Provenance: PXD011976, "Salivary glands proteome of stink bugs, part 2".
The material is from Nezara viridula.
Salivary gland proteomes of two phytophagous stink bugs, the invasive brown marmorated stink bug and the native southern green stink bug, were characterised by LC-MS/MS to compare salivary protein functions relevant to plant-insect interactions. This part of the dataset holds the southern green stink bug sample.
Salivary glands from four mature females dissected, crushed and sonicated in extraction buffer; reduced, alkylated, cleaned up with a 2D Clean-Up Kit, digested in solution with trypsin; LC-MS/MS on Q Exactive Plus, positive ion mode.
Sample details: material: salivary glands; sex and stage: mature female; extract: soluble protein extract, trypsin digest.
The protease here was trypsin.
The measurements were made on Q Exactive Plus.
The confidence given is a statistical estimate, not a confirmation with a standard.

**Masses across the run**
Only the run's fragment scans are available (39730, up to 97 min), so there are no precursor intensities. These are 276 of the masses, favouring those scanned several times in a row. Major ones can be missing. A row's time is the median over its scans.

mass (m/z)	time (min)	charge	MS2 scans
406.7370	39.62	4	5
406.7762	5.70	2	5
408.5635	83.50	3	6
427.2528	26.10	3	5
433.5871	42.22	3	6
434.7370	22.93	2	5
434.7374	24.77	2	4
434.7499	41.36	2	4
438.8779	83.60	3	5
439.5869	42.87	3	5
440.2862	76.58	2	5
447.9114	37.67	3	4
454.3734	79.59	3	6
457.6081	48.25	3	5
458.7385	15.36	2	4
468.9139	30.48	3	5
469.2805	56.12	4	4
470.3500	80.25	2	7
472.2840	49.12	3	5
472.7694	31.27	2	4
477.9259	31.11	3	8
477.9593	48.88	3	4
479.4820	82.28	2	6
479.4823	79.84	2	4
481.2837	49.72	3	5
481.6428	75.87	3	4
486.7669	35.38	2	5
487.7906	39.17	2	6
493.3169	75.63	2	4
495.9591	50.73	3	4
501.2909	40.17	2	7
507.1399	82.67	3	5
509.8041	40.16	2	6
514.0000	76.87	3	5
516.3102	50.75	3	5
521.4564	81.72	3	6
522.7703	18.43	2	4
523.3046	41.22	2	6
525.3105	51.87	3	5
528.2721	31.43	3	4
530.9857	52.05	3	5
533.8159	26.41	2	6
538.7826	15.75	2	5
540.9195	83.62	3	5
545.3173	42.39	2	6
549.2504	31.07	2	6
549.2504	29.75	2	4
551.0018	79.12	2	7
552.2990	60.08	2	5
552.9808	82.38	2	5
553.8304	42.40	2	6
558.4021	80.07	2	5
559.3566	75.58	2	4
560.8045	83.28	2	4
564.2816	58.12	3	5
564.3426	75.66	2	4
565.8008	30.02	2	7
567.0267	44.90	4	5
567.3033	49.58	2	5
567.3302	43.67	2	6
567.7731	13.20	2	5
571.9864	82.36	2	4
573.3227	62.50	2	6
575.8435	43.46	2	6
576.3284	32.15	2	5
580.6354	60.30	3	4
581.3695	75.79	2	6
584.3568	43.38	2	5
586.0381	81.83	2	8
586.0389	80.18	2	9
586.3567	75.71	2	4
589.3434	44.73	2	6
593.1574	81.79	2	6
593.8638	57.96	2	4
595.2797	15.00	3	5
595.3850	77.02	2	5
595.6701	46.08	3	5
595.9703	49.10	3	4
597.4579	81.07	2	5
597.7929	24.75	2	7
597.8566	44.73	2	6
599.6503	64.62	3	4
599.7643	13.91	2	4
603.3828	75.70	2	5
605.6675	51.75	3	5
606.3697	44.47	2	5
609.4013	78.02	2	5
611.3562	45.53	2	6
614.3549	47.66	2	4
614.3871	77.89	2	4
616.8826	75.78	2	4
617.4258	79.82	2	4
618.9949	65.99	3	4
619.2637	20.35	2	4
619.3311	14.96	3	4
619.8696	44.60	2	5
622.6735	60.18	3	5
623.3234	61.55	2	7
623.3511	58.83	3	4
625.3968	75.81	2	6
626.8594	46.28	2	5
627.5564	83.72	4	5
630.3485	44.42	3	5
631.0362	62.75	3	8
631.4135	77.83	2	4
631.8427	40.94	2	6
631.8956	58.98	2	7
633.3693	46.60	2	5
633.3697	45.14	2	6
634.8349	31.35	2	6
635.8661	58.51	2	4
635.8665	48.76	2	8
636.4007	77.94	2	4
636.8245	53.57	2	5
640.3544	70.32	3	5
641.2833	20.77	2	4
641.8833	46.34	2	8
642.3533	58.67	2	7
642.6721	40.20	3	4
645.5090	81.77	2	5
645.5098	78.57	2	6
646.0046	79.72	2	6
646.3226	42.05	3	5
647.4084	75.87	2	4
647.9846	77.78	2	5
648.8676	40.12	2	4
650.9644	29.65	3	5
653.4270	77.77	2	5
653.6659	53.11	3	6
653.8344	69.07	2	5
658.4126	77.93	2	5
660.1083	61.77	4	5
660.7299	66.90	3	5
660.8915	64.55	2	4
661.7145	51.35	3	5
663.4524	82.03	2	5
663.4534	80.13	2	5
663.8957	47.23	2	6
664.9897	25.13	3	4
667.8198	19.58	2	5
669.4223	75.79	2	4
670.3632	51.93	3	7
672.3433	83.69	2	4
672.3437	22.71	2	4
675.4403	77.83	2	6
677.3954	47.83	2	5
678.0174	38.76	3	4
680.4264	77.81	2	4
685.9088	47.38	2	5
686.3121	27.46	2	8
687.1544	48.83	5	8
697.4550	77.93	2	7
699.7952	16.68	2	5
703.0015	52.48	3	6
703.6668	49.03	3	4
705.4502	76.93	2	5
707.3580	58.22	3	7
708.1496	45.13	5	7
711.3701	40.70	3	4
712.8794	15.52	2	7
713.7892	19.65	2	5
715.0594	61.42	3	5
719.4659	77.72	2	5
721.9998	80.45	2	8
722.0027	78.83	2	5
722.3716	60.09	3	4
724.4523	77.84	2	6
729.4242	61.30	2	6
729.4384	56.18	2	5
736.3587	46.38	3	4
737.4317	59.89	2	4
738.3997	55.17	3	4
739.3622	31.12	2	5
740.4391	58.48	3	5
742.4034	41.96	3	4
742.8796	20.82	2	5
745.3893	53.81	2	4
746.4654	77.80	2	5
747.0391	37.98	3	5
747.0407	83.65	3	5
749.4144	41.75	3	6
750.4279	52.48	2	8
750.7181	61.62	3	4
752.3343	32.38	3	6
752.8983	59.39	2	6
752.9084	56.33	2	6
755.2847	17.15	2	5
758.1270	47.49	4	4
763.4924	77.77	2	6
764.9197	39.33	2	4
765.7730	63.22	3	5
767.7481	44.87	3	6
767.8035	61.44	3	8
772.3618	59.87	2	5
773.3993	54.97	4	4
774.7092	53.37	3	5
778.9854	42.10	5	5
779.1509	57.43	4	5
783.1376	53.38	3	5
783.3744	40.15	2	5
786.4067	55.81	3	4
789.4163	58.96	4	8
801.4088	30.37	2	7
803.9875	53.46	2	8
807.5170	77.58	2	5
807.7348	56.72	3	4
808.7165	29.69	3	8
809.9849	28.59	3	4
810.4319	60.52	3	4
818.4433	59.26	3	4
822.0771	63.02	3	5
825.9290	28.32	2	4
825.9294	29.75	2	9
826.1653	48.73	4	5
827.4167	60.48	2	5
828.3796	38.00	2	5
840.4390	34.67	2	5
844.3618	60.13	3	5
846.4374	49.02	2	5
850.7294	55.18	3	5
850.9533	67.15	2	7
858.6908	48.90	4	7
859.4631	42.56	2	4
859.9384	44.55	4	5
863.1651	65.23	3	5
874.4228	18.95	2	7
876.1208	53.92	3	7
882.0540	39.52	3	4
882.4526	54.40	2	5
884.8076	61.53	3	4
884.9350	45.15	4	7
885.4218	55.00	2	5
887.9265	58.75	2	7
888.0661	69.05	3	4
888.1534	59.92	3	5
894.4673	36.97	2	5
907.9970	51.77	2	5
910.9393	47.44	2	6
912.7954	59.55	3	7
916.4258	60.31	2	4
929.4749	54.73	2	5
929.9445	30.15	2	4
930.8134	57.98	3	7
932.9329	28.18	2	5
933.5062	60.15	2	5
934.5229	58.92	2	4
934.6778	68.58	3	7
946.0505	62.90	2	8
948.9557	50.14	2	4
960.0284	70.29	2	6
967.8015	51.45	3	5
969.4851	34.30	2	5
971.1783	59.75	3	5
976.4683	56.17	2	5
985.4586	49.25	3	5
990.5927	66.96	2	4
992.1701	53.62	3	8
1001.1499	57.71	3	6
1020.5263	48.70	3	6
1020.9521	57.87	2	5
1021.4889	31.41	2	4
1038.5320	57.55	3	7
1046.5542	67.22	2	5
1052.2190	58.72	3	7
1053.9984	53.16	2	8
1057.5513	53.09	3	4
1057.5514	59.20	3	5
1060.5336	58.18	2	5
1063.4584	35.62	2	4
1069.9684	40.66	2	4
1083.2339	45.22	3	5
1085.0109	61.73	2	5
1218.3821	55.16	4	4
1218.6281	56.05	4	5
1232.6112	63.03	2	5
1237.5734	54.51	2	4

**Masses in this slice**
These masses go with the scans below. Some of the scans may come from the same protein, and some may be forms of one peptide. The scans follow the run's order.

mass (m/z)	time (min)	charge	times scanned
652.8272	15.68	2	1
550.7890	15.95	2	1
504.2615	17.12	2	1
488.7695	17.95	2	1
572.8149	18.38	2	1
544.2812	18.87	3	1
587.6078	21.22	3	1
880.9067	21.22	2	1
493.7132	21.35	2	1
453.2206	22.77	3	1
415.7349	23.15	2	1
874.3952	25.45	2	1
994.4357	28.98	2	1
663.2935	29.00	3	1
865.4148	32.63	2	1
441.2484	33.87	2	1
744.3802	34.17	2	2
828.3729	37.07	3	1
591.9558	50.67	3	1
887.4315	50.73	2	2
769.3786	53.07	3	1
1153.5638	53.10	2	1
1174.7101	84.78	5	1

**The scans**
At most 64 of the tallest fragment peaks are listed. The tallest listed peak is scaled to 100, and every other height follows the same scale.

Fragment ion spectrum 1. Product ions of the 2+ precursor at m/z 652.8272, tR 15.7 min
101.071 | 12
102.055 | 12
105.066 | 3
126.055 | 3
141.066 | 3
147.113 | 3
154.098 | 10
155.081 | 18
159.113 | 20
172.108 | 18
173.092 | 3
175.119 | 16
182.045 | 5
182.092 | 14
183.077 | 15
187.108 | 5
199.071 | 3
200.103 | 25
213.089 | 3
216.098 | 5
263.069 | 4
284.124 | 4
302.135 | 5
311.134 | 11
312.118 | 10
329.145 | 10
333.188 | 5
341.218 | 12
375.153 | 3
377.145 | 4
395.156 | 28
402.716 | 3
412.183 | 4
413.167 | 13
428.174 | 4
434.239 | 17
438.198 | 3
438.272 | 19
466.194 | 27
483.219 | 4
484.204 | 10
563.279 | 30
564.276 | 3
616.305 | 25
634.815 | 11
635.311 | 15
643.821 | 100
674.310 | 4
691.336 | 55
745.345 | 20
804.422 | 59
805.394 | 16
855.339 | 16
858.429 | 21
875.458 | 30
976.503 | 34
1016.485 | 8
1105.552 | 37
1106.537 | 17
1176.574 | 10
Interpreted peaks: y1 at 175.12; y3 at 333.19; y4 at 434.24; y5 at 563.28; y6 at 691.34; y7 at 804.42; y7^2 at 402.72; y8 at 875.46; y9 at 976.50; y10 at 1105.55; y11 at 1176.57; b2 at 200.10; b3 at 329.15; y6-NH3 at 674.31; y8-NH3 at 858.43; b2-H2O at 182.09; b2-NH3 at 183.08; b3-H2O at 311.13; b3-NH3 at 312.12; b4-H2O at 412.18; b4-NH3 at 413.17; b5-H2O at 483.22; b5-NH3 at 484.20; a1 at 101.07; a2 at 172.11; precursor-H2O^2 at 643.82; int. TA-H2O at 155.08; int. TA at 173.09; int. AET-H2O at 284.12; int. AET at 302.14; immonium E at 102.06
Rank 1: QAETALQETSAR
Confidence: 99%
Could also be: -

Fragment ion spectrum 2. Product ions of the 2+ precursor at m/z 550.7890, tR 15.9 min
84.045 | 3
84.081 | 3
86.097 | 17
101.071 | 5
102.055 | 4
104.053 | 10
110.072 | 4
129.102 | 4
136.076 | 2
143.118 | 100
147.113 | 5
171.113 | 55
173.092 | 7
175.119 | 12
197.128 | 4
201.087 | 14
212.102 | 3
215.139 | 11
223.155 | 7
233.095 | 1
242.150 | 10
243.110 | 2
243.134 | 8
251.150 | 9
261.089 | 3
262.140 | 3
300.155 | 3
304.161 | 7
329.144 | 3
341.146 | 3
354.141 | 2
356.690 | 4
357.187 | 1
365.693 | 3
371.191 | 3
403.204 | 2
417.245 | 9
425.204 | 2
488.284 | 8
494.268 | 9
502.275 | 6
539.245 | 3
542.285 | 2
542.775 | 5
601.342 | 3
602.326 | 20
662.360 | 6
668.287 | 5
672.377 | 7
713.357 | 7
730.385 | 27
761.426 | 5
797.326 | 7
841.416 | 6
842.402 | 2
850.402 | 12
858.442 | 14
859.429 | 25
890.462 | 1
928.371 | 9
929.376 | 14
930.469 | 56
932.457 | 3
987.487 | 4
Interpreted peaks: y1 at 175.12; y2 at 304.16; y3 at 417.25; y4 at 488.28; y5 at 602.33; y6 at 730.39; y6^2 at 365.69; y7 at 859.43; y8 at 930.47; b2 at 171.11; b3 at 242.15; b4 at 371.19; y6-NH3 at 713.36; y6-H2O^2 at 356.69; y6-NH3^2 at 357.19; y7-H2O at 841.42; y7-NH3 at 842.40; a2 at 143.12; int. AE-CO at 173.09; int. AE at 201.09; int. LE-CO at 215.14; int. QN at 243.11; int. LE at 243.13; int. VAE at 300.16; int. AEQ at 329.14; immonium E-H2O at 84.05; immonium L/I at 86.10; immonium Q at 101.07; immonium E at 102.06
Rank 1: AVAEQNALER
Confidence: 99%
Could also be: -
Another precursor seems to contribute: AVMEENYDK (2+), giving y1 at 147.11; y2 at 262.14; y3 at 425.20; y4 at 539.25; y5 at 668.29; y6 at 797.33; y7 at 928.37

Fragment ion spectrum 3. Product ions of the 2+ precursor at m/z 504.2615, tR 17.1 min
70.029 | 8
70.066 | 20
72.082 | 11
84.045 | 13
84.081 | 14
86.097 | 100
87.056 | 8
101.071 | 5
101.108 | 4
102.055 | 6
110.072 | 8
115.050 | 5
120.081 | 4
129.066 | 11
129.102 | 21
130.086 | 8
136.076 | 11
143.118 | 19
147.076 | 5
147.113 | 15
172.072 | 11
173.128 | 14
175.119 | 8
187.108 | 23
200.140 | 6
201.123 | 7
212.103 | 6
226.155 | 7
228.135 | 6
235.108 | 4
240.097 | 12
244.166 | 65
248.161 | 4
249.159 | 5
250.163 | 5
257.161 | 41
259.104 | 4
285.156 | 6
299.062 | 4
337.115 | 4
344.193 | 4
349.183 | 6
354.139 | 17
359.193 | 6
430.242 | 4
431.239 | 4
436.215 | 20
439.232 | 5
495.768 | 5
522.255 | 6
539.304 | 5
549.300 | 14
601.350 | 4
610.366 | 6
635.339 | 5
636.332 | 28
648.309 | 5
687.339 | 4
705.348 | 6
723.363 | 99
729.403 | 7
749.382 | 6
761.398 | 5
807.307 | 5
Interpreted peaks: y1 at 175.12; y3 at 349.18; y4 at 436.22; y5 at 549.30; y6 at 636.33; y7 at 723.36; b2 at 115.05; b3 at 172.07; b4 at 285.16; y7-H2O at 705.35; a2 at 87.06; a4 at 257.16; int. GGI at 228.14; immonium L/I at 86.10
Rank 1: GGGISSLSSSR
Confidence: 99%
Could also be: -
Another precursor seems to contribute: EQNLYDPK (2+), giving y1 at 147.11; y2 at 244.17; y3 at 359.19; y4 at 522.26; y5 at 635.34; y6 at 749.38

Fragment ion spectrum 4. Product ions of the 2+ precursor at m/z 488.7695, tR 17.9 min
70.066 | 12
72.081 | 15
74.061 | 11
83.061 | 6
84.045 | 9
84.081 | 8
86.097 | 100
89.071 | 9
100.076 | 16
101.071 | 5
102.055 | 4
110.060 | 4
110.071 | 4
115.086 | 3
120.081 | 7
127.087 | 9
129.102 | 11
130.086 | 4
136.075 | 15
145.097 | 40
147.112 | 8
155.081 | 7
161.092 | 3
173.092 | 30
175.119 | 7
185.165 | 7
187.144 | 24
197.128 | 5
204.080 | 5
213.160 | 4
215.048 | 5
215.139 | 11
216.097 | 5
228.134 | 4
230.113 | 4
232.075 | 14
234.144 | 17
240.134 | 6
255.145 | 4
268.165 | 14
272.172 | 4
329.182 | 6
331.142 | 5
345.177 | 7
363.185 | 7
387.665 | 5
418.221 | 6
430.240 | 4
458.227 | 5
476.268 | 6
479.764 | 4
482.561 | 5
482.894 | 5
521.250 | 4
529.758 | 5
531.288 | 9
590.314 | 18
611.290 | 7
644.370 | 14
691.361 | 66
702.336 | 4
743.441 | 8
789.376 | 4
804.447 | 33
Interpreted peaks: y1 at 147.11; y2 at 234.14; y3 at 363.19; y4 at 476.27; y5 at 590.31; y6 at 691.36; y7 at 804.45; b2 at 173.09; y1-H2O at 129.10; y1-NH3 at 130.09; y3-H2O at 345.18; b2-H2O at 155.08; b3-H2O at 268.17; a2 at 145.10; precursor-H2O^2 at 479.76; int. TI-CO at 187.14; int. TI-H2O at 197.13; int. TI at 215.14; int. TN at 216.10; int. NL at 228.13; int. ITN at 329.18; immonium T at 74.06; immonium E-H2O at 84.05; immonium K-NH3 at 84.08; immonium L/I at 86.10; immonium E at 102.06
Rank 1: ATITNLESK
Confidence: 99%
Could also be: -

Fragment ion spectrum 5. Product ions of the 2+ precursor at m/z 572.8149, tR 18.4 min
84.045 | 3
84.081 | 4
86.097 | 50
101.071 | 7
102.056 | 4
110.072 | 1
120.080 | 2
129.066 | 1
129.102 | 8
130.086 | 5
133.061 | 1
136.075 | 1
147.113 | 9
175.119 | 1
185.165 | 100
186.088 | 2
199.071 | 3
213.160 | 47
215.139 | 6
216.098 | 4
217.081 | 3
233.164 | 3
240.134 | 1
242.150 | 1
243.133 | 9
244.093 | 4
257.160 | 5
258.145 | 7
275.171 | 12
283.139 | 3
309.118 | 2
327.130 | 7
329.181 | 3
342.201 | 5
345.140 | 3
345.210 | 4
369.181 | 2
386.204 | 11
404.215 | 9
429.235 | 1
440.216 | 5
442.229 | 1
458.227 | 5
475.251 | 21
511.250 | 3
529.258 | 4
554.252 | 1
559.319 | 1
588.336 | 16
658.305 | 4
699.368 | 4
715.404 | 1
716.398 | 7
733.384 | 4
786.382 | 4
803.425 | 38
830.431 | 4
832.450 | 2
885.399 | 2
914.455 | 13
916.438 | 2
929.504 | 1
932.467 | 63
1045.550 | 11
Interpreted peaks: y1 at 147.11; y2 at 275.17; y3 at 404.22; y4 at 475.25; y5 at 588.34; y6 at 716.40; y7 at 803.43; y8 at 932.47; y9 at 1045.55; b2 at 213.16; b3 at 342.20; b4 at 429.24; y1-H2O at 129.10; y1-NH3 at 130.09; y2-H2O at 257.16; y2-NH3 at 258.15; y3-H2O at 386.20; y4-NH3 at 458.23; y6-NH3 at 699.37; y8-H2O at 914.46; a2 at 185.17; int. ES-H2O at 199.07; int. LE-CO at 215.14; int. SQ at 216.10; int. ES at 217.08; int. QL at 242.15; int. LE at 243.13; int. ESQ-H2O at 327.13; int. SQL at 329.18; int. ESQ at 345.14; int. QLAE at 442.23; immonium E-H2O at 84.05; immonium K-NH3 at 84.08; immonium L/I at 86.10; immonium Q at 101.07; immonium E at 102.06
Rank 1: VLESQLAEQK
Confidence: 99%
Could also be: -

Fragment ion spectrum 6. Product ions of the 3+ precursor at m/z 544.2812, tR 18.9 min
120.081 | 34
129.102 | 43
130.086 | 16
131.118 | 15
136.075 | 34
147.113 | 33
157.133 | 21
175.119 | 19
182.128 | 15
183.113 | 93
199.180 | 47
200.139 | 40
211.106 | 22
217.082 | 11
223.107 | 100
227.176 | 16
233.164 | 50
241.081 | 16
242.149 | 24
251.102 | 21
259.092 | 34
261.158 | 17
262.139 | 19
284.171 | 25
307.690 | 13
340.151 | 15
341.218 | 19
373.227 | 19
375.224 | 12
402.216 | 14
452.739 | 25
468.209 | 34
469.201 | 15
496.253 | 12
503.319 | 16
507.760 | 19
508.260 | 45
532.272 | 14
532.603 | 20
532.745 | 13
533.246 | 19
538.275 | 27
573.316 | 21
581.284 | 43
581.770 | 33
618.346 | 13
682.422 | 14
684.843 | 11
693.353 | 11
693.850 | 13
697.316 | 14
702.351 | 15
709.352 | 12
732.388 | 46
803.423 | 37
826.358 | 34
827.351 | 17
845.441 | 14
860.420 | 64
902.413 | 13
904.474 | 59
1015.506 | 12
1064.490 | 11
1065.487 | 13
Interpreted peaks: y1 at 147.11; y2 at 262.14; y3 at 375.22; y4 at 503.32; y5 at 618.35; y6 at 732.39; y7 at 803.42; y7^2 at 402.22; y8 at 904.47; y8^2 at 452.74; y10^2 at 573.32; y12^2 at 702.35; y1-H2O at 129.10; y1-NH3 at 130.09; y9-NH3 at 1015.51; y9-H2O^2 at 507.76; y9-NH3^2 at 508.26; y12-H2O^2 at 693.35; b2-NH3 at 211.11; b3-NH3 at 340.15; b4-H2O at 468.21; b6-H2O at 709.35; a2 at 200.14; precursor-H2O^3 at 538.28; y12-H2O^2 13C at 693.85
Rank 1: QVEELQTANDKLDK
Confidence: 99%
Could also be: -

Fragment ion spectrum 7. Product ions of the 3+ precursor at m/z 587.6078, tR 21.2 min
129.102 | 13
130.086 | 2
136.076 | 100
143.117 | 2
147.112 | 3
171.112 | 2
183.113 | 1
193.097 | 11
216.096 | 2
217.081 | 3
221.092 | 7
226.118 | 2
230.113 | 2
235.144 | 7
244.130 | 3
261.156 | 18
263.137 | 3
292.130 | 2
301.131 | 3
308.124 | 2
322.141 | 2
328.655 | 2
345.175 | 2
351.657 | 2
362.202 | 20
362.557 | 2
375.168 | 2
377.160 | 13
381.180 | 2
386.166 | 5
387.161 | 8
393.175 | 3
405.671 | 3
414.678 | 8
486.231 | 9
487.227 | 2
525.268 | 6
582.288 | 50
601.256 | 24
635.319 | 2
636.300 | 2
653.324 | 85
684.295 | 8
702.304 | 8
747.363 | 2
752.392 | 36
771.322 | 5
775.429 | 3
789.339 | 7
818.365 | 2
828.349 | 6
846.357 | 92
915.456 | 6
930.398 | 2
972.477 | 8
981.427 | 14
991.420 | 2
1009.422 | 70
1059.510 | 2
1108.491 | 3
Interpreted peaks: y1 at 147.11; y2 at 261.16; y3 at 362.20; y4 at 525.27; y4^2 at 263.14; y5 at 582.29; y6 at 653.32; y7 at 752.39; y8 at 915.46; y9 at 972.48; y10 at 1059.51; b3 at 387.16; b4 at 486.23; b5 at 601.26; b5^2 at 301.13; b6 at 702.30; b6^2 at 351.66; b7 at 789.34; b8 at 846.36; b9 at 1009.42; b10 at 1108.49; y1-H2O at 129.10; y1-NH3 at 130.09; y2-NH3 at 244.13; y3-NH3 at 345.18; y6-H2O at 635.32; y6-NH3 at 636.30; b5-H2O^2 at 292.13; b6-H2O at 684.30; b7-H2O at 771.32; b7-H2O^2 at 386.17; b8-H2O at 828.35; b8-H2O^2 at 414.68; b9-H2O at 991.42; a8 at 818.37; a9 at 981.43; int. VA-CO at 143.12; int. VA at 171.11; int. GY-CO at 193.10; int. TN at 216.10; int. DT at 217.08; int. GY at 221.09; int. SGY at 308.12; int. GYT at 322.14; int. AGYT at 393.18; immonium Y at 136.08
Rank 1: RDDVDTSGYVAGYTNK
Confidence: 99%
Could also be: -

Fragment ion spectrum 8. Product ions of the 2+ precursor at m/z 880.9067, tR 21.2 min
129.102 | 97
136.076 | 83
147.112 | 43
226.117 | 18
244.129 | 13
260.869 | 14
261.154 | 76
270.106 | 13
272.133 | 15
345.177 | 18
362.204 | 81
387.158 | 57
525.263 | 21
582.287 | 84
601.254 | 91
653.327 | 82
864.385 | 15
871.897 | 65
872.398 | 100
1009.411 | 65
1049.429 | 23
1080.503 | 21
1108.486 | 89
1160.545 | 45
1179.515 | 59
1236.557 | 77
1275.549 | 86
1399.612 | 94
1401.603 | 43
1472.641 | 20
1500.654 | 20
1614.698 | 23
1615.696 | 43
The same neutral mass as scan 7, in a different charge state and at about the same time. Shared peaks include scan 7's b9, b10, y1, y2, y3, y4, y5 and y6.
Interpreted peaks: y1 at 147.11; y2 at 261.15; y3 at 362.20; y4 at 525.26; y5 at 582.29; y6 at 653.33; y11 at 1160.55; b2 at 272.13; b3 at 387.16; b5 at 601.25; b9 at 1009.41; b10 at 1108.49; b11 at 1179.52; b12 at 1236.56; b13 at 1399.61; b14 at 1500.65; b15 at 1614.70; y1-H2O at 129.10; y2-NH3 at 244.13; y3-NH3 at 345.18; y14-NH3 at 1472.64; precursor-H2O^2 at 871.90; precursor-NH3^2 at 872.40; immonium Y at 136.08; b15 13C at 1615.70
Rank 1: RDDVDTSGYVAGYTNK
Confidence: 99%
Could also be: -

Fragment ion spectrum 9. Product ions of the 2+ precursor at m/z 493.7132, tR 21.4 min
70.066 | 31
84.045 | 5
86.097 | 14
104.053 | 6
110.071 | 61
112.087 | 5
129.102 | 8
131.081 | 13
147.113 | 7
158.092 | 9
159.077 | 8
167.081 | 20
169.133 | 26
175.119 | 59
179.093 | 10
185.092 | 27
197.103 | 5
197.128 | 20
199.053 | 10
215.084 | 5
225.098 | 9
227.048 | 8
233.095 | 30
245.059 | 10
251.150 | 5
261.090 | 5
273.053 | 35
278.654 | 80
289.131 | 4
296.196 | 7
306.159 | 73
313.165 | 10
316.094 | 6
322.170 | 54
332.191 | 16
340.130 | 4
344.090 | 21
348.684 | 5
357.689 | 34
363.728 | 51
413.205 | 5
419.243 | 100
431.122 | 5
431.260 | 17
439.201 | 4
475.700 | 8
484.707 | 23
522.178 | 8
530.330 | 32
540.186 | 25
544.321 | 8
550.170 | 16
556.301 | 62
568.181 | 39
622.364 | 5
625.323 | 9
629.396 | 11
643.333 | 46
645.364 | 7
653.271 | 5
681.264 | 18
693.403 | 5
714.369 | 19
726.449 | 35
Interpreted peaks: y1 at 175.12; y2 at 306.16; y3 at 419.24; y4 at 556.30; y4^2 at 278.65; y5 at 643.33; y5^2 at 322.17; y6 at 714.37; y6^2 at 357.69; b2 at 273.05; b3 at 344.09; b4 at 431.12; b5 at 568.18; b6 at 681.26; y1-NH3 at 158.09; y2-NH3 at 289.13; y5-H2O at 625.32; y5-H2O^2 at 313.17; y6-H2O^2 at 348.68; y7-H2O^2 at 413.21; b5-H2O at 550.17; a2 at 245.06; a3 at 316.09; a5 at 540.19; a6 at 653.27; precursor-H2O^2 at 484.71; int. AS-CO at 131.08; int. AS at 159.08; int. SH-CO at 197.10; int. SH at 225.10; int. HL at 251.15; immonium E-H2O at 84.05; immonium L/I at 86.10; immonium M at 104.05; immonium H at 110.07; immonium R-NH3 at 112.09
Rank 1: C(+39.99)EASHLMR
Confidence: 75%
Could also be: -

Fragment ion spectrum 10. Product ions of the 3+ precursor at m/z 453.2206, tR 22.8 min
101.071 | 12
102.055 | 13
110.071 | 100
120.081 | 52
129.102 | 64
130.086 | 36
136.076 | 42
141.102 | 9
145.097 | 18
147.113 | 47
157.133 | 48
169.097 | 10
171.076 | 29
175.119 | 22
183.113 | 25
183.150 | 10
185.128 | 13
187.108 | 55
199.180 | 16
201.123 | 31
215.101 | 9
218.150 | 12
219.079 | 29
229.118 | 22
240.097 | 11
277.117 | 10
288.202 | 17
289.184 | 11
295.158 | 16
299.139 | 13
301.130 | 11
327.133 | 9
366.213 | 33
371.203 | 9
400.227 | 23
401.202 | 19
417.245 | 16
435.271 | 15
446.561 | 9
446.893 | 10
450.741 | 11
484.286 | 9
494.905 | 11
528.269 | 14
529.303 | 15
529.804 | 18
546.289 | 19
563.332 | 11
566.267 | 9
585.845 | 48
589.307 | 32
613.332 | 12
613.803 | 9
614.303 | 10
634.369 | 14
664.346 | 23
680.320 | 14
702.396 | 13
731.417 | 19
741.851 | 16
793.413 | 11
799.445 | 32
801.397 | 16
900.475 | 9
Interpreted peaks: y1 at 147.11; y3 at 371.20; y4 at 484.29; y5 at 613.33; y1-H2O at 129.10; y1-NH3 at 130.09; a2 at 219.08; immonium Q at 101.07; immonium E at 102.06; immonium H at 110.07
Rank 1: DMEQQLEIHSK
Confidence: 50%
Could also be: -

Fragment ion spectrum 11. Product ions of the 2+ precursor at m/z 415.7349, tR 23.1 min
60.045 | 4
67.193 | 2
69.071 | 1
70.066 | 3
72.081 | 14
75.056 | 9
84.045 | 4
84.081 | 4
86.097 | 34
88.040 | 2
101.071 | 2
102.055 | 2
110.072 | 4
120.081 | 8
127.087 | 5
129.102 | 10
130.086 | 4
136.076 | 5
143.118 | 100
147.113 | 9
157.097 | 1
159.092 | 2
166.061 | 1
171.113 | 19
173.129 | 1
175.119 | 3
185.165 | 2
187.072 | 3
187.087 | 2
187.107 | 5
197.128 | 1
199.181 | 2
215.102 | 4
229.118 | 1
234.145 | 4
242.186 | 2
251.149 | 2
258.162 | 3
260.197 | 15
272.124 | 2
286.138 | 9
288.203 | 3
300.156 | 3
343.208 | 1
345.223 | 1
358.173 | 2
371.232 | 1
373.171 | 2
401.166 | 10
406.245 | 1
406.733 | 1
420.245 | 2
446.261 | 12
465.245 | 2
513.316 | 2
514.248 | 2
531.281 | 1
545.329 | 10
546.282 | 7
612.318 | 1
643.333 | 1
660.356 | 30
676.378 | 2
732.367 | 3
Interpreted peaks: y1 at 147.11; y2 at 260.20; y4 at 446.26; y5 at 545.33; y6 at 660.36; b2 at 171.11; b3 at 286.14; y1-H2O at 129.10; y1-NH3 at 130.09; y2-H2O at 242.19; y3-H2O at 371.23; y6-NH3 at 643.33; a2 at 143.12; precursor-H2O^2 at 406.73; int. VG at 157.10; int. GE at 187.07; int. DV-CO at 187.11; int. DV at 215.10; int. ID at 229.12; int. DVG at 272.12; int. GEI at 300.16; int. DVGE at 401.17; immonium V at 72.08; immonium E-H2O at 84.05; immonium K-NH3 at 84.08; immonium L/I at 86.10; immonium D at 88.04; immonium E at 102.06
Rank 1: GIDVGEIK
Confidence: 99%
Could also be: -

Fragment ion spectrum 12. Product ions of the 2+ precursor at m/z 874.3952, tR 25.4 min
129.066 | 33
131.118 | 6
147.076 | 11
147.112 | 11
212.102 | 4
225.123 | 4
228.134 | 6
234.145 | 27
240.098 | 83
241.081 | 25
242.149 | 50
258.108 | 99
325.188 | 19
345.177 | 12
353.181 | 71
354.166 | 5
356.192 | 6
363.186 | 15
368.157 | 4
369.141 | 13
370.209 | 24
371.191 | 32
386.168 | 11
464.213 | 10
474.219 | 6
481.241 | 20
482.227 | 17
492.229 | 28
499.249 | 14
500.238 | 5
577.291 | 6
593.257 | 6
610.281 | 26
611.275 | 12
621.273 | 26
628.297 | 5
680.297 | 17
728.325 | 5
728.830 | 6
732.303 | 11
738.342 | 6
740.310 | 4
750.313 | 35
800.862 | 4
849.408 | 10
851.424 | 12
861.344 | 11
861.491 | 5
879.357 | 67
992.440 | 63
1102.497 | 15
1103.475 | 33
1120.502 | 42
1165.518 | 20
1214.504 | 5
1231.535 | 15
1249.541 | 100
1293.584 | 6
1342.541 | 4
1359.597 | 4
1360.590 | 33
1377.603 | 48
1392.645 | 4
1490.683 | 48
Interpreted peaks: y1 at 147.11; y2 at 234.15; y3 at 363.19; y4 at 492.23; y5 at 621.27; y6 at 750.31; y7 at 879.36; y8 at 992.44; y9 at 1120.50; y10 at 1249.54; y11 at 1377.60; y12 at 1490.68; b2 at 258.11; b3 at 371.19; b4 at 499.25; b5 at 628.30; y3-H2O at 345.18; y4-H2O at 474.22; y6-H2O at 732.30; y7-H2O at 861.34; y9-H2O at 1102.50; y9-NH3 at 1103.48; y10-H2O at 1231.54; y11-H2O at 1359.60; y11-H2O^2 at 680.30; y13-H2O^2 at 800.86; b2-H2O at 240.10; b2-NH3 at 241.08; b3-H2O at 353.18; b3-NH3 at 354.17; b4-H2O at 481.24; b4-NH3 at 482.23; b5-H2O at 610.28; b6-H2O at 738.34; b7-H2O at 851.42; int. QL at 242.15; int. QEQ-H2O at 368.16; int. QLQ at 370.21; int. QEQ at 386.17
Rank 1: EQLQEQLEEEEESK
Confidence: 99%
Could also be: -

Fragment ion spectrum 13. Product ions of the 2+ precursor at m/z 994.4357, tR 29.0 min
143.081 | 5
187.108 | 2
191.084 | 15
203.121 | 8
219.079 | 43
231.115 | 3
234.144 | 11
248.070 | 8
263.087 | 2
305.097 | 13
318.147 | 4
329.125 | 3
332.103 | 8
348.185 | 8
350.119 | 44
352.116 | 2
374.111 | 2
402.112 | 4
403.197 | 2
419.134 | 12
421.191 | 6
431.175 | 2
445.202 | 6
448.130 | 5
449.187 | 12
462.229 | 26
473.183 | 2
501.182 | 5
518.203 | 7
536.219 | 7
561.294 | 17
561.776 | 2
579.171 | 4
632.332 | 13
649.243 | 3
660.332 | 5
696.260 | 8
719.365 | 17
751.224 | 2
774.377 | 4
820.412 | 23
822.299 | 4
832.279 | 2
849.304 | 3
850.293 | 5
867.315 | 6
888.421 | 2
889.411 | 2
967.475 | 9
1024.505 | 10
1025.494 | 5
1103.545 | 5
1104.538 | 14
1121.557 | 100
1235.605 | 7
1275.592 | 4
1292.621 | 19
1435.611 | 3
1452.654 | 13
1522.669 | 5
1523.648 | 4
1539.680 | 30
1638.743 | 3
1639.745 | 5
Interpreted peaks: y2 at 234.14; y3 at 348.19; y4 at 462.23; y5 at 561.29; y6 at 632.33; y7 at 719.37; y8 at 820.41; y9 at 967.48; y10 at 1024.51; y11 at 1121.56; y12 at 1235.61; y13 at 1292.62; y14 at 1452.65; y15 at 1539.68; y16 at 1638.74; b2 at 219.08; b3 at 350.12; b4 at 449.19; b5 at 536.22; b8 at 867.32; y4-NH3 at 445.20; y11-H2O at 1103.55; y11-NH3 at 1104.54; y13-NH3 at 1275.59; y14-NH3 at 1435.61; y15-NH3 at 1522.67; b4-H2O at 431.18; b5-H2O at 518.20; b8-H2O at 849.30; b8-NH3 at 850.29; a2 at 191.08; a4 at 421.19; int. VS at 187.11; int. MV-CO at 203.12; int. MV at 231.12; int. SC(+57.02) at 248.07; int. MM at 263.09; int. MVS at 318.15; int. C(+57.02)GN at 332.10; int. PGFT at 403.20; int. SC(+57.02)GN at 419.13; y16 13C at 1639.75
Rank 1: SMMVSC(+57.02)GNPGFTSAVNNSK
Confidence: 99%
Could also be: -

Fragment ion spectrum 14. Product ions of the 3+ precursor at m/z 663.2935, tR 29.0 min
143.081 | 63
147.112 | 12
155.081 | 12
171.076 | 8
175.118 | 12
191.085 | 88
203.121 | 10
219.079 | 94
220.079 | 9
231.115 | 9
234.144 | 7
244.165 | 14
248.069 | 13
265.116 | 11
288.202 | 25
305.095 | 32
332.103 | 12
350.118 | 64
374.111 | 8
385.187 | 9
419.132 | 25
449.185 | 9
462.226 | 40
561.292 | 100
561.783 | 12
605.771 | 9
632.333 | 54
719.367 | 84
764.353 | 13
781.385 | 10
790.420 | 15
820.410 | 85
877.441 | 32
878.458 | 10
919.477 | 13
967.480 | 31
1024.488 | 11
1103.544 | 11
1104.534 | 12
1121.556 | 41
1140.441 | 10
The same neutral mass as scan 13, at another charge and at about the same time. Shared peaks include that scan's y4, y5, y6, y7, y8, y9, y10 and y11.
Interpreted peaks: y1 at 147.11; y2 at 234.14; y4 at 462.23; y5 at 561.29; y6 at 632.33; y7 at 719.37; y8 at 820.41; y9 at 967.48; y10 at 1024.49; y11 at 1121.56; b2 at 219.08; b3 at 350.12; b4 at 449.19; y11-H2O at 1103.54; y11-NH3 at 1104.53; b3-H2O at 332.10; a2 at 191.09; int. PG at 155.08; int. MV-CO at 203.12; int. MV at 231.12; int. SC(+57.02) at 248.07; int. SC(+57.02)GN at 419.13
Rank 1: SMMVSC(+57.02)GNPGFTSAVNNSK
Confidence: 99%
Could also be: -

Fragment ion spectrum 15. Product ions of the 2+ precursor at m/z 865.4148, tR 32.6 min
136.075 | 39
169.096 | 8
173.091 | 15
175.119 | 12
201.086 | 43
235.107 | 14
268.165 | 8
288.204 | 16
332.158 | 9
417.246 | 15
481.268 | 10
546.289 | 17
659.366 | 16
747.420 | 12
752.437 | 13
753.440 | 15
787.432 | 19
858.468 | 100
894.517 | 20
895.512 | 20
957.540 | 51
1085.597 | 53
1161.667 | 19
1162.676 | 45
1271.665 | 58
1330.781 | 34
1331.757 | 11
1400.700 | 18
Interpreted peaks: y1 at 175.12; y2 at 288.20; y3 at 417.25; y4 at 546.29; y5 at 659.37; y6 at 787.43; y7 at 858.47; y8 at 957.54; y9 at 1085.60; y11 at 1271.67; y12 at 1400.70; b2 at 201.09; a2 at 173.09
Rank 1: AEEEGEQVAQLEELR
Confidence: 99%
Could also be: -

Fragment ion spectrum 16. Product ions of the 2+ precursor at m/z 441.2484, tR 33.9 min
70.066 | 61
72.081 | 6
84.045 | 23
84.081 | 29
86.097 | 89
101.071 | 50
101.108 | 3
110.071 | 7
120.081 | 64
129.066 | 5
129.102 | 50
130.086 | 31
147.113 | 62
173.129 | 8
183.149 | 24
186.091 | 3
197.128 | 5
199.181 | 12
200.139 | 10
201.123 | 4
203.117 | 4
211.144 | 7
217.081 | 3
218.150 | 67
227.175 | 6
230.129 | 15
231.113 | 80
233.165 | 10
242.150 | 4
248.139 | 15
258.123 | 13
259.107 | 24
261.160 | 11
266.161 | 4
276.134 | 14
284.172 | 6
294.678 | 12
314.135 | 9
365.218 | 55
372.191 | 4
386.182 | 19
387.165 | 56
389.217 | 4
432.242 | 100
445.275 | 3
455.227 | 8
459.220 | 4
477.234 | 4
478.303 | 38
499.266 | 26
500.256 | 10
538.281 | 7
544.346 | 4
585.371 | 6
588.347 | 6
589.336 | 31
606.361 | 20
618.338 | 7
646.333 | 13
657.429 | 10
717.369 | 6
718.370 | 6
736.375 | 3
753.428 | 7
Interpreted peaks: y1 at 147.11; y2 at 218.15; y3 at 365.22; y4 at 478.30; y5 at 606.36; y6 at 753.43; b2 at 276.13; y1-H2O at 129.10; y1-NH3 at 130.09; y2-H2O at 200.14; y2-NH3 at 201.12; y5-NH3 at 589.34; b2-H2O at 258.12; b2-NH3 at 259.11; b3-H2O at 386.18; b3-NH3 at 387.17; b4-H2O at 499.27; b5-H2O at 646.33; b6-H2O at 717.37; a1 at 101.07; a2 at 248.14; precursor-H2O^2 at 432.24; int. LF-CO at 233.17; int. QL at 242.15; int. LF at 261.16; int. FQL at 389.22; immonium Q-NH3 at 84.05; immonium K-NH3 at 84.08; immonium L/I at 86.10; immonium K at 101.11; immonium F at 120.08
Rank 1: QFQLFAK
Confidence: 99%
Could also be: -

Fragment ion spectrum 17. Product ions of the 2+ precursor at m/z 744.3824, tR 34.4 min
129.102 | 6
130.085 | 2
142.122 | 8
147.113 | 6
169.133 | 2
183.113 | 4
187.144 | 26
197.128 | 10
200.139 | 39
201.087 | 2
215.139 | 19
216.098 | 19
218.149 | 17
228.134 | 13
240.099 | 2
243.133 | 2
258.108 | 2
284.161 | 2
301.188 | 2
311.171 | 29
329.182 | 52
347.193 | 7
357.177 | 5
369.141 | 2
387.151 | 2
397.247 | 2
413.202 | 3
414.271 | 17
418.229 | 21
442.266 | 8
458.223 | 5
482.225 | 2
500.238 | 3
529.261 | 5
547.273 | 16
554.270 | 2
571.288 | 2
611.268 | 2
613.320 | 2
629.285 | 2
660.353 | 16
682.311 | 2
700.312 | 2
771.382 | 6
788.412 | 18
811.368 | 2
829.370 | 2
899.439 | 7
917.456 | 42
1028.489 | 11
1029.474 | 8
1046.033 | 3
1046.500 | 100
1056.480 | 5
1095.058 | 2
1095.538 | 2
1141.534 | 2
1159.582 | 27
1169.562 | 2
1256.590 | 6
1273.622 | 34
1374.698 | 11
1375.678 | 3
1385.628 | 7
Interpreted peaks: y1 at 147.11; y2 at 218.15; y3 at 347.19; y4 at 418.23; y5 at 547.27; y6 at 660.35; y7 at 788.41; y8 at 917.46; y9 at 1046.50; y10 at 1159.58; y11 at 1273.62; b2 at 215.14; b3 at 329.18; b4 at 442.27; y1-H2O at 129.10; y1-NH3 at 130.09; y2-H2O at 200.14; y5-H2O at 529.26; y7-NH3 at 771.38; y8-H2O at 899.44; y9-H2O at 1028.49; y9-NH3 at 1029.47; y10-H2O^2 at 571.29; y11-NH3 at 1256.59; b2-H2O at 197.13; b3-H2O at 311.17; a2 at 187.14; a3 at 301.19; a4 at 414.27; int. EA at 201.09; int. TN at 216.10; int. NI at 228.13; int. EQ-H2O at 240.10; int. IE at 243.13; int. EQ at 258.11; int. NIE at 357.18; int. EEQ-H2O at 369.14; int. EEQ at 387.15; int. TNIE at 458.22; int. IEEQ at 500.24
Rank 1: ITNIEEQLEAEAK
Confidence: 99%
Could also be: -

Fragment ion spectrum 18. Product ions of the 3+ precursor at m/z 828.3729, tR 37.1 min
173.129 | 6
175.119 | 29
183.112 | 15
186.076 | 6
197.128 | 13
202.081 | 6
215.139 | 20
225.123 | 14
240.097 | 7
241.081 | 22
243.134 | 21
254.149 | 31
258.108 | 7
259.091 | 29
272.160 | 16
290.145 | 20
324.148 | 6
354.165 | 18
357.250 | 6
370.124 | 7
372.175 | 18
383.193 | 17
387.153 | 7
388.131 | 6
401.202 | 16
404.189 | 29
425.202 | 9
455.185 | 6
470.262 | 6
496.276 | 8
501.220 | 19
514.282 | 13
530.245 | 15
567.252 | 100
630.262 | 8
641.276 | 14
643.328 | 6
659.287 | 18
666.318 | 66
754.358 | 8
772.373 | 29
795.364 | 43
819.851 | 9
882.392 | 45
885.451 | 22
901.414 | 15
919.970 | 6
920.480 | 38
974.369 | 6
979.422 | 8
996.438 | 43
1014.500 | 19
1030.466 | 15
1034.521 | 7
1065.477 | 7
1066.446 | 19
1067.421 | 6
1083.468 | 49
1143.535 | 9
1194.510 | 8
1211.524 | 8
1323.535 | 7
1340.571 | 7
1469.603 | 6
Interpreted peaks: y1 at 175.12; y2 at 290.15; y3 at 404.19; y4 at 567.25; y5 at 666.32; y6 at 795.36; y7 at 882.39; y8 at 996.44; y9 at 1083.47; y10 at 1211.52; y11 at 1340.57; y12 at 1469.60; b3 at 272.16; b5 at 514.28; b6 at 643.33; b7 at 772.37; b8 at 885.45; b9 at 1014.50; b10 at 1143.54; y9-NH3 at 1066.45; y10-NH3 at 1194.51; y11-NH3 at 1323.54; b2-H2O at 183.11; b3-H2O at 254.15; b5-H2O at 496.28; b7-H2O at 754.36; a2 at 173.13; int. SN at 202.08; int. LE-CO at 215.14; int. LE-H2O at 225.12; int. EQ-H2O at 240.10; int. EE-H2O at 241.08; int. LE at 243.13; int. EQ at 258.11; int. EE at 259.09; int. LEE-H2O at 354.17; int. EEE-H2O at 370.12; int. LEE at 372.18; int. EEQ at 387.15; int. EEE at 388.13; int. SALE at 401.20; int. LEEE at 501.22
Rank 1: ISALEEELEEEQSNSEVYNDR
Confidence: 98%
Could also be: -

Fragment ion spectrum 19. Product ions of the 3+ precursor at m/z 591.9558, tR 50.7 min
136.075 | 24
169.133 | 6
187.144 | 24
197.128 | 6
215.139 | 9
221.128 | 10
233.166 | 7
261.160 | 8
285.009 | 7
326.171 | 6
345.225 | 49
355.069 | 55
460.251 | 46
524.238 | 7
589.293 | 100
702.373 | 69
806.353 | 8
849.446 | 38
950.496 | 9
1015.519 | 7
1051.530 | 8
Interpreted peaks: y3 at 345.23; y4 at 460.25; y5 at 589.29; y6 at 702.37; y7 at 849.45; y8 at 950.50; y9 at 1051.53; b2 at 215.14; b2-H2O at 197.13; b3-H2O at 326.17; b7-H2O at 806.35; a2 at 187.14; int. FL-CO at 233.17; int. FL at 261.16; immonium Y at 136.08
Rank 1: LTESEYTTFLEDLGR
Confidence: 99%
Could also be: -

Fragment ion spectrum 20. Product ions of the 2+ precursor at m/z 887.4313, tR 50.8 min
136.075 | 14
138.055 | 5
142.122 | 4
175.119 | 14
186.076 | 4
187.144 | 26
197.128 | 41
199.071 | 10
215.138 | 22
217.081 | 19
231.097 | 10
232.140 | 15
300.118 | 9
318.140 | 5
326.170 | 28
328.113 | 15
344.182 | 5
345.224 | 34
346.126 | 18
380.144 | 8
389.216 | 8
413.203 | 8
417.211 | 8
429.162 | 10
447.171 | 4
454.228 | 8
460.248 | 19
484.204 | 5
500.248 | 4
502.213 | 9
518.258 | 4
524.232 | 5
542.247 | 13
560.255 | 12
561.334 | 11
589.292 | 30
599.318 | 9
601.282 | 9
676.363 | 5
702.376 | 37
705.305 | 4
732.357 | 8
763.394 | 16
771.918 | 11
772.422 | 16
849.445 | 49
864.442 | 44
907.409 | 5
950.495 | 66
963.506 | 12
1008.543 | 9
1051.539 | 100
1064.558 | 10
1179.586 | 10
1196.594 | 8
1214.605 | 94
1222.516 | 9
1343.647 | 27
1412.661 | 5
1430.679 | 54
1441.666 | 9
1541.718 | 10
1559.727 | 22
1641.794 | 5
Same neutral mass as scan 19, in a different charge state and at about the same time. The peaks in common include scan 19's b2, y3, y4, y5, y6, y7, y8 and y9.
Interpreted peaks: y1 at 175.12; y2 at 232.14; y3 at 345.22; y4 at 460.25; y5 at 589.29; y6 at 702.38; y7 at 849.45; y8 at 950.50; y9 at 1051.54; y10 at 1214.61; y11 at 1343.65; y12 at 1430.68; y13 at 1559.73; b2 at 215.14; b3 at 344.18; b5 at 560.26; y10-H2O at 1196.59; y12-H2O at 1412.66; y13-H2O at 1541.72; b2-H2O at 197.13; b3-H2O at 326.17; b4-H2O at 413.20; b5-H2O at 542.25; b6-H2O at 705.31; b8-H2O at 907.41; a2 at 187.14; int. ES-H2O at 199.07; int. ES at 217.08; int. TE at 231.10; int. ESE-H2O at 328.11; int. ESE at 346.13; int. SEY at 380.14; int. TESE at 447.17; immonium Y at 136.08
Rank 1: LTESEYTTFLEDLGR
Confidence: 99%
Could also be: -

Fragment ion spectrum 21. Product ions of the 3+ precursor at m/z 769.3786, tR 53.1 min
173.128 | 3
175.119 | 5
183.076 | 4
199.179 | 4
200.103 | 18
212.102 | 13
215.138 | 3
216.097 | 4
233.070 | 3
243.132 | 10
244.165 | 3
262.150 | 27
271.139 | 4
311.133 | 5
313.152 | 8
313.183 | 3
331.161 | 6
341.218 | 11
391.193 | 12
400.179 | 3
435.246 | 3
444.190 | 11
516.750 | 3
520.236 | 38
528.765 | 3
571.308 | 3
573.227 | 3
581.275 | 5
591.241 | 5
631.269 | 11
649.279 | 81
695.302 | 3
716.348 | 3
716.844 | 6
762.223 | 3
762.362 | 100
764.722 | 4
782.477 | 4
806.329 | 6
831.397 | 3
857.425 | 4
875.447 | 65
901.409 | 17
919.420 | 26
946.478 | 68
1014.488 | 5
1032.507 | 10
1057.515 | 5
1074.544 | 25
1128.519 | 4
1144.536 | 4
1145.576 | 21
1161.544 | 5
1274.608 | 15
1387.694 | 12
Interpreted peaks: y1 at 175.12; y2 at 262.15; y3 at 391.19; y4 at 520.24; y5 at 649.28; y6 at 762.36; y7 at 875.45; y8 at 946.48; y9 at 1074.54; y10 at 1145.58; y11 at 1274.61; y12 at 1387.69; b4 at 331.16; b6 at 591.24; b8 at 806.33; b9 at 919.42; b10 at 1032.51; b11 at 1161.54; y5-H2O at 631.27; y7-H2O at 857.43; y9-NH3 at 1057.52; y9-H2O^2 at 528.77; b3-H2O at 212.10; b4-H2O at 313.15; b5-H2O at 444.19; b6-H2O at 573.23; b9-H2O at 901.41; b10-H2O at 1014.49; int. AQ at 200.10; int. LE-CO at 215.14; int. SQ at 216.10; int. LE at 243.13; int. AQA at 271.14; int. EAQA at 400.18
Rank 1: ASATMESQLLEAQALLEEESR
Confidence: 99%
Could also be: -

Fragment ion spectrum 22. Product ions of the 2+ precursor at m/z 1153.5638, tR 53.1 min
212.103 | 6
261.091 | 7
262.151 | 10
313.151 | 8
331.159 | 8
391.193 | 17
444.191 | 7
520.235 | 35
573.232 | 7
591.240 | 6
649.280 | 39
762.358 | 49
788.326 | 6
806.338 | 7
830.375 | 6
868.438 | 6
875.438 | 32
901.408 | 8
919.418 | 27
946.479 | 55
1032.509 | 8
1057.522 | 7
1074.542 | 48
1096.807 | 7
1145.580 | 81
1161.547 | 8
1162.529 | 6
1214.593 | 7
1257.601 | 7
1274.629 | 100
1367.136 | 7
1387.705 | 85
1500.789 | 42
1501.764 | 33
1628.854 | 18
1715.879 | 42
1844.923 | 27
The same neutral mass as scan 21, at another charge and at about the same time. The peaks in common include scan 21's y5, y6, y7, y8, y9, y10, y11 and y12.
Interpreted peaks: y2 at 262.15; y3 at 391.19; y4 at 520.24; y5 at 649.28; y6 at 762.36; y7 at 875.44; y8 at 946.48; y9 at 1074.54; y10 at 1145.58; y11 at 1274.63; y12 at 1387.71; y13 at 1500.79; y14 at 1628.85; y15 at 1715.88; y16 at 1844.92; b4 at 331.16; b6 at 591.24; b8 at 806.34; b9 at 919.42; b10 at 1032.51; b11 at 1161.55; y9-NH3 at 1057.52; y11-NH3 at 1257.60; b3-H2O at 212.10; b4-H2O at 313.15; b5-H2O at 444.19; b6-H2O at 573.23; b8-H2O at 788.33; b9-H2O at 901.41; int. ME at 261.09
Rank 1: ASATMESQLLEAQALLEEESR
Confidence: 99%
Could also be: -

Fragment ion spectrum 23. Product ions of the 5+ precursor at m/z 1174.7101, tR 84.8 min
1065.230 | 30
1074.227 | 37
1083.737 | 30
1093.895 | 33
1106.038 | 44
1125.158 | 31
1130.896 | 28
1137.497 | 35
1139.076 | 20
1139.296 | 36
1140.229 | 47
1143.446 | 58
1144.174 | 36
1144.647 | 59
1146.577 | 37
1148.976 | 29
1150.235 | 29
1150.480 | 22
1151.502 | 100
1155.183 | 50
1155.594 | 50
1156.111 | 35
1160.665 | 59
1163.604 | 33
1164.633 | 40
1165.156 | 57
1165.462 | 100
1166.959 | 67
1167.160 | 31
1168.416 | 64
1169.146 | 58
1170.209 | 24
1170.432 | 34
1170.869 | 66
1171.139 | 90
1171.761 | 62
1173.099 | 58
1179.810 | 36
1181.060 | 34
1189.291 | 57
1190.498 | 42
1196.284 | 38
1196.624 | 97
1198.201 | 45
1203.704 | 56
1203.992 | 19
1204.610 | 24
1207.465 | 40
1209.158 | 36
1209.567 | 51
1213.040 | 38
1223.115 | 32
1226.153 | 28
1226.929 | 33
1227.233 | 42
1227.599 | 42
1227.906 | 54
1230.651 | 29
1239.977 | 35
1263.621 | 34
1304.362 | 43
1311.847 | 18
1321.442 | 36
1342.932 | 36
Interpreted peaks: no ion series assigned
Rank 1: unidentified

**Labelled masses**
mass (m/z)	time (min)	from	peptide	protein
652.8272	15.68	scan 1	QAETALQETSAR	Myosin motor domain-containing protein (A0A9P0EHI9)
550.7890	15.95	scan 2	AVAEQNALER	Myosin motor domain-containing protein (A0A9P0EHI9)
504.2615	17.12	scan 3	GGGISSLSSSR	Myosin motor domain-containing protein (A0A9P0EHI9)
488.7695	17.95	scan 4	ATITNLESK	Myosin motor domain-containing protein (A0A9P0EHI9)
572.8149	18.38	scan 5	VLESQLAEQK	Myosin motor domain-containing protein (A0A9P0EHI9)
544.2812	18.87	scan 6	QVEELQTANDKLDK	Myosin motor domain-containing protein (A0A9P0EHI9)
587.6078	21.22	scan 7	RDDVDTSGYVAGYTNK	Uncharacterized protein (A0A9P0HDZ8)
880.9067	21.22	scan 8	RDDVDTSGYVAGYTNK	Uncharacterized protein (A0A9P0HDZ8)
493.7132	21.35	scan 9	C(+39.99)EASHLMR (uncertain)	Large ribosomal subunit protein eL24 (A0A9P0HS72), if the peptide is right
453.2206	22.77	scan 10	DMEQQLEIHSK (uncertain)	Myosin motor domain-containing protein (A0A9P0EHI9), if the peptide is right
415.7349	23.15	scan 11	GIDVGEIK	Uncharacterized protein (A0A9P0HDZ8)
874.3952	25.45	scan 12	EQLQEQLEEEEESK	Myosin motor domain-containing protein (A0A9P0EHI9)
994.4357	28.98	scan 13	SMMVSC(+57.02)GNPGFTSAVNNSK	Uncharacterized protein (A0A9P0HDZ8)
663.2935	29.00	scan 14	SMMVSC(+57.02)GNPGFTSAVNNSK	Uncharacterized protein (A0A9P0HDZ8)
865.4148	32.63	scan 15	AEEEGEQVAQLEELR	Myosin motor domain-containing protein (A0A9P0EHI9)
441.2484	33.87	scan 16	QFQLFAK	Uncharacterized protein (A0A9P0HDZ8)
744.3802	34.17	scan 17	ITNIEEQLEAEAK	Myosin motor domain-containing protein (A0A9P0EHI9)
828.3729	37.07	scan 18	ISALEEELEEEQSNSEVYNDR	Myosin motor domain-containing protein (A0A9P0EHI9)
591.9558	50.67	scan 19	LTESEYTTFLEDLGR	Uncharacterized protein (A0A9P0HDZ8)
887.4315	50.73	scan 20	LTESEYTTFLEDLGR	Uncharacterized protein (A0A9P0HDZ8)
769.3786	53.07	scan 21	ASATMESQLLEAQALLEEESR	Myosin motor domain-containing protein (A0A9P0EHI9)
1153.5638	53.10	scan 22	ASATMESQLLEAQALLEEESR	Myosin motor domain-containing protein (A0A9P0EHI9)
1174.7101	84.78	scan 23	unassigned	-

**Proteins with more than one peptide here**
- Scans 1, 2, 3, 4, 5, 6, 12, 15, 17, 18, 21 and 22: 11 peptides of Myosin motor domain-containing protein (NEZAVI_LOCUS5742, A0A9P0EHI9). These scans cover residues 1051-1062, 1104-1124, 1141-1154, 1175-1189, 1202-1215, 1257-1266, 1331-1340, 1533-1553, 1609-1630 and 1726-1736 of its 1769 residues. Scan 10 may belong here too.
- Scans 7, 8, 11, 13, 14, 16, 19 and 20: 5 peptides of Uncharacterized protein (NEZAVI_LOCUS9567, A0A9P0HDZ8). These scans cover residues 10-16, 64-78, 81-107 and 142-157 of its 168 residues.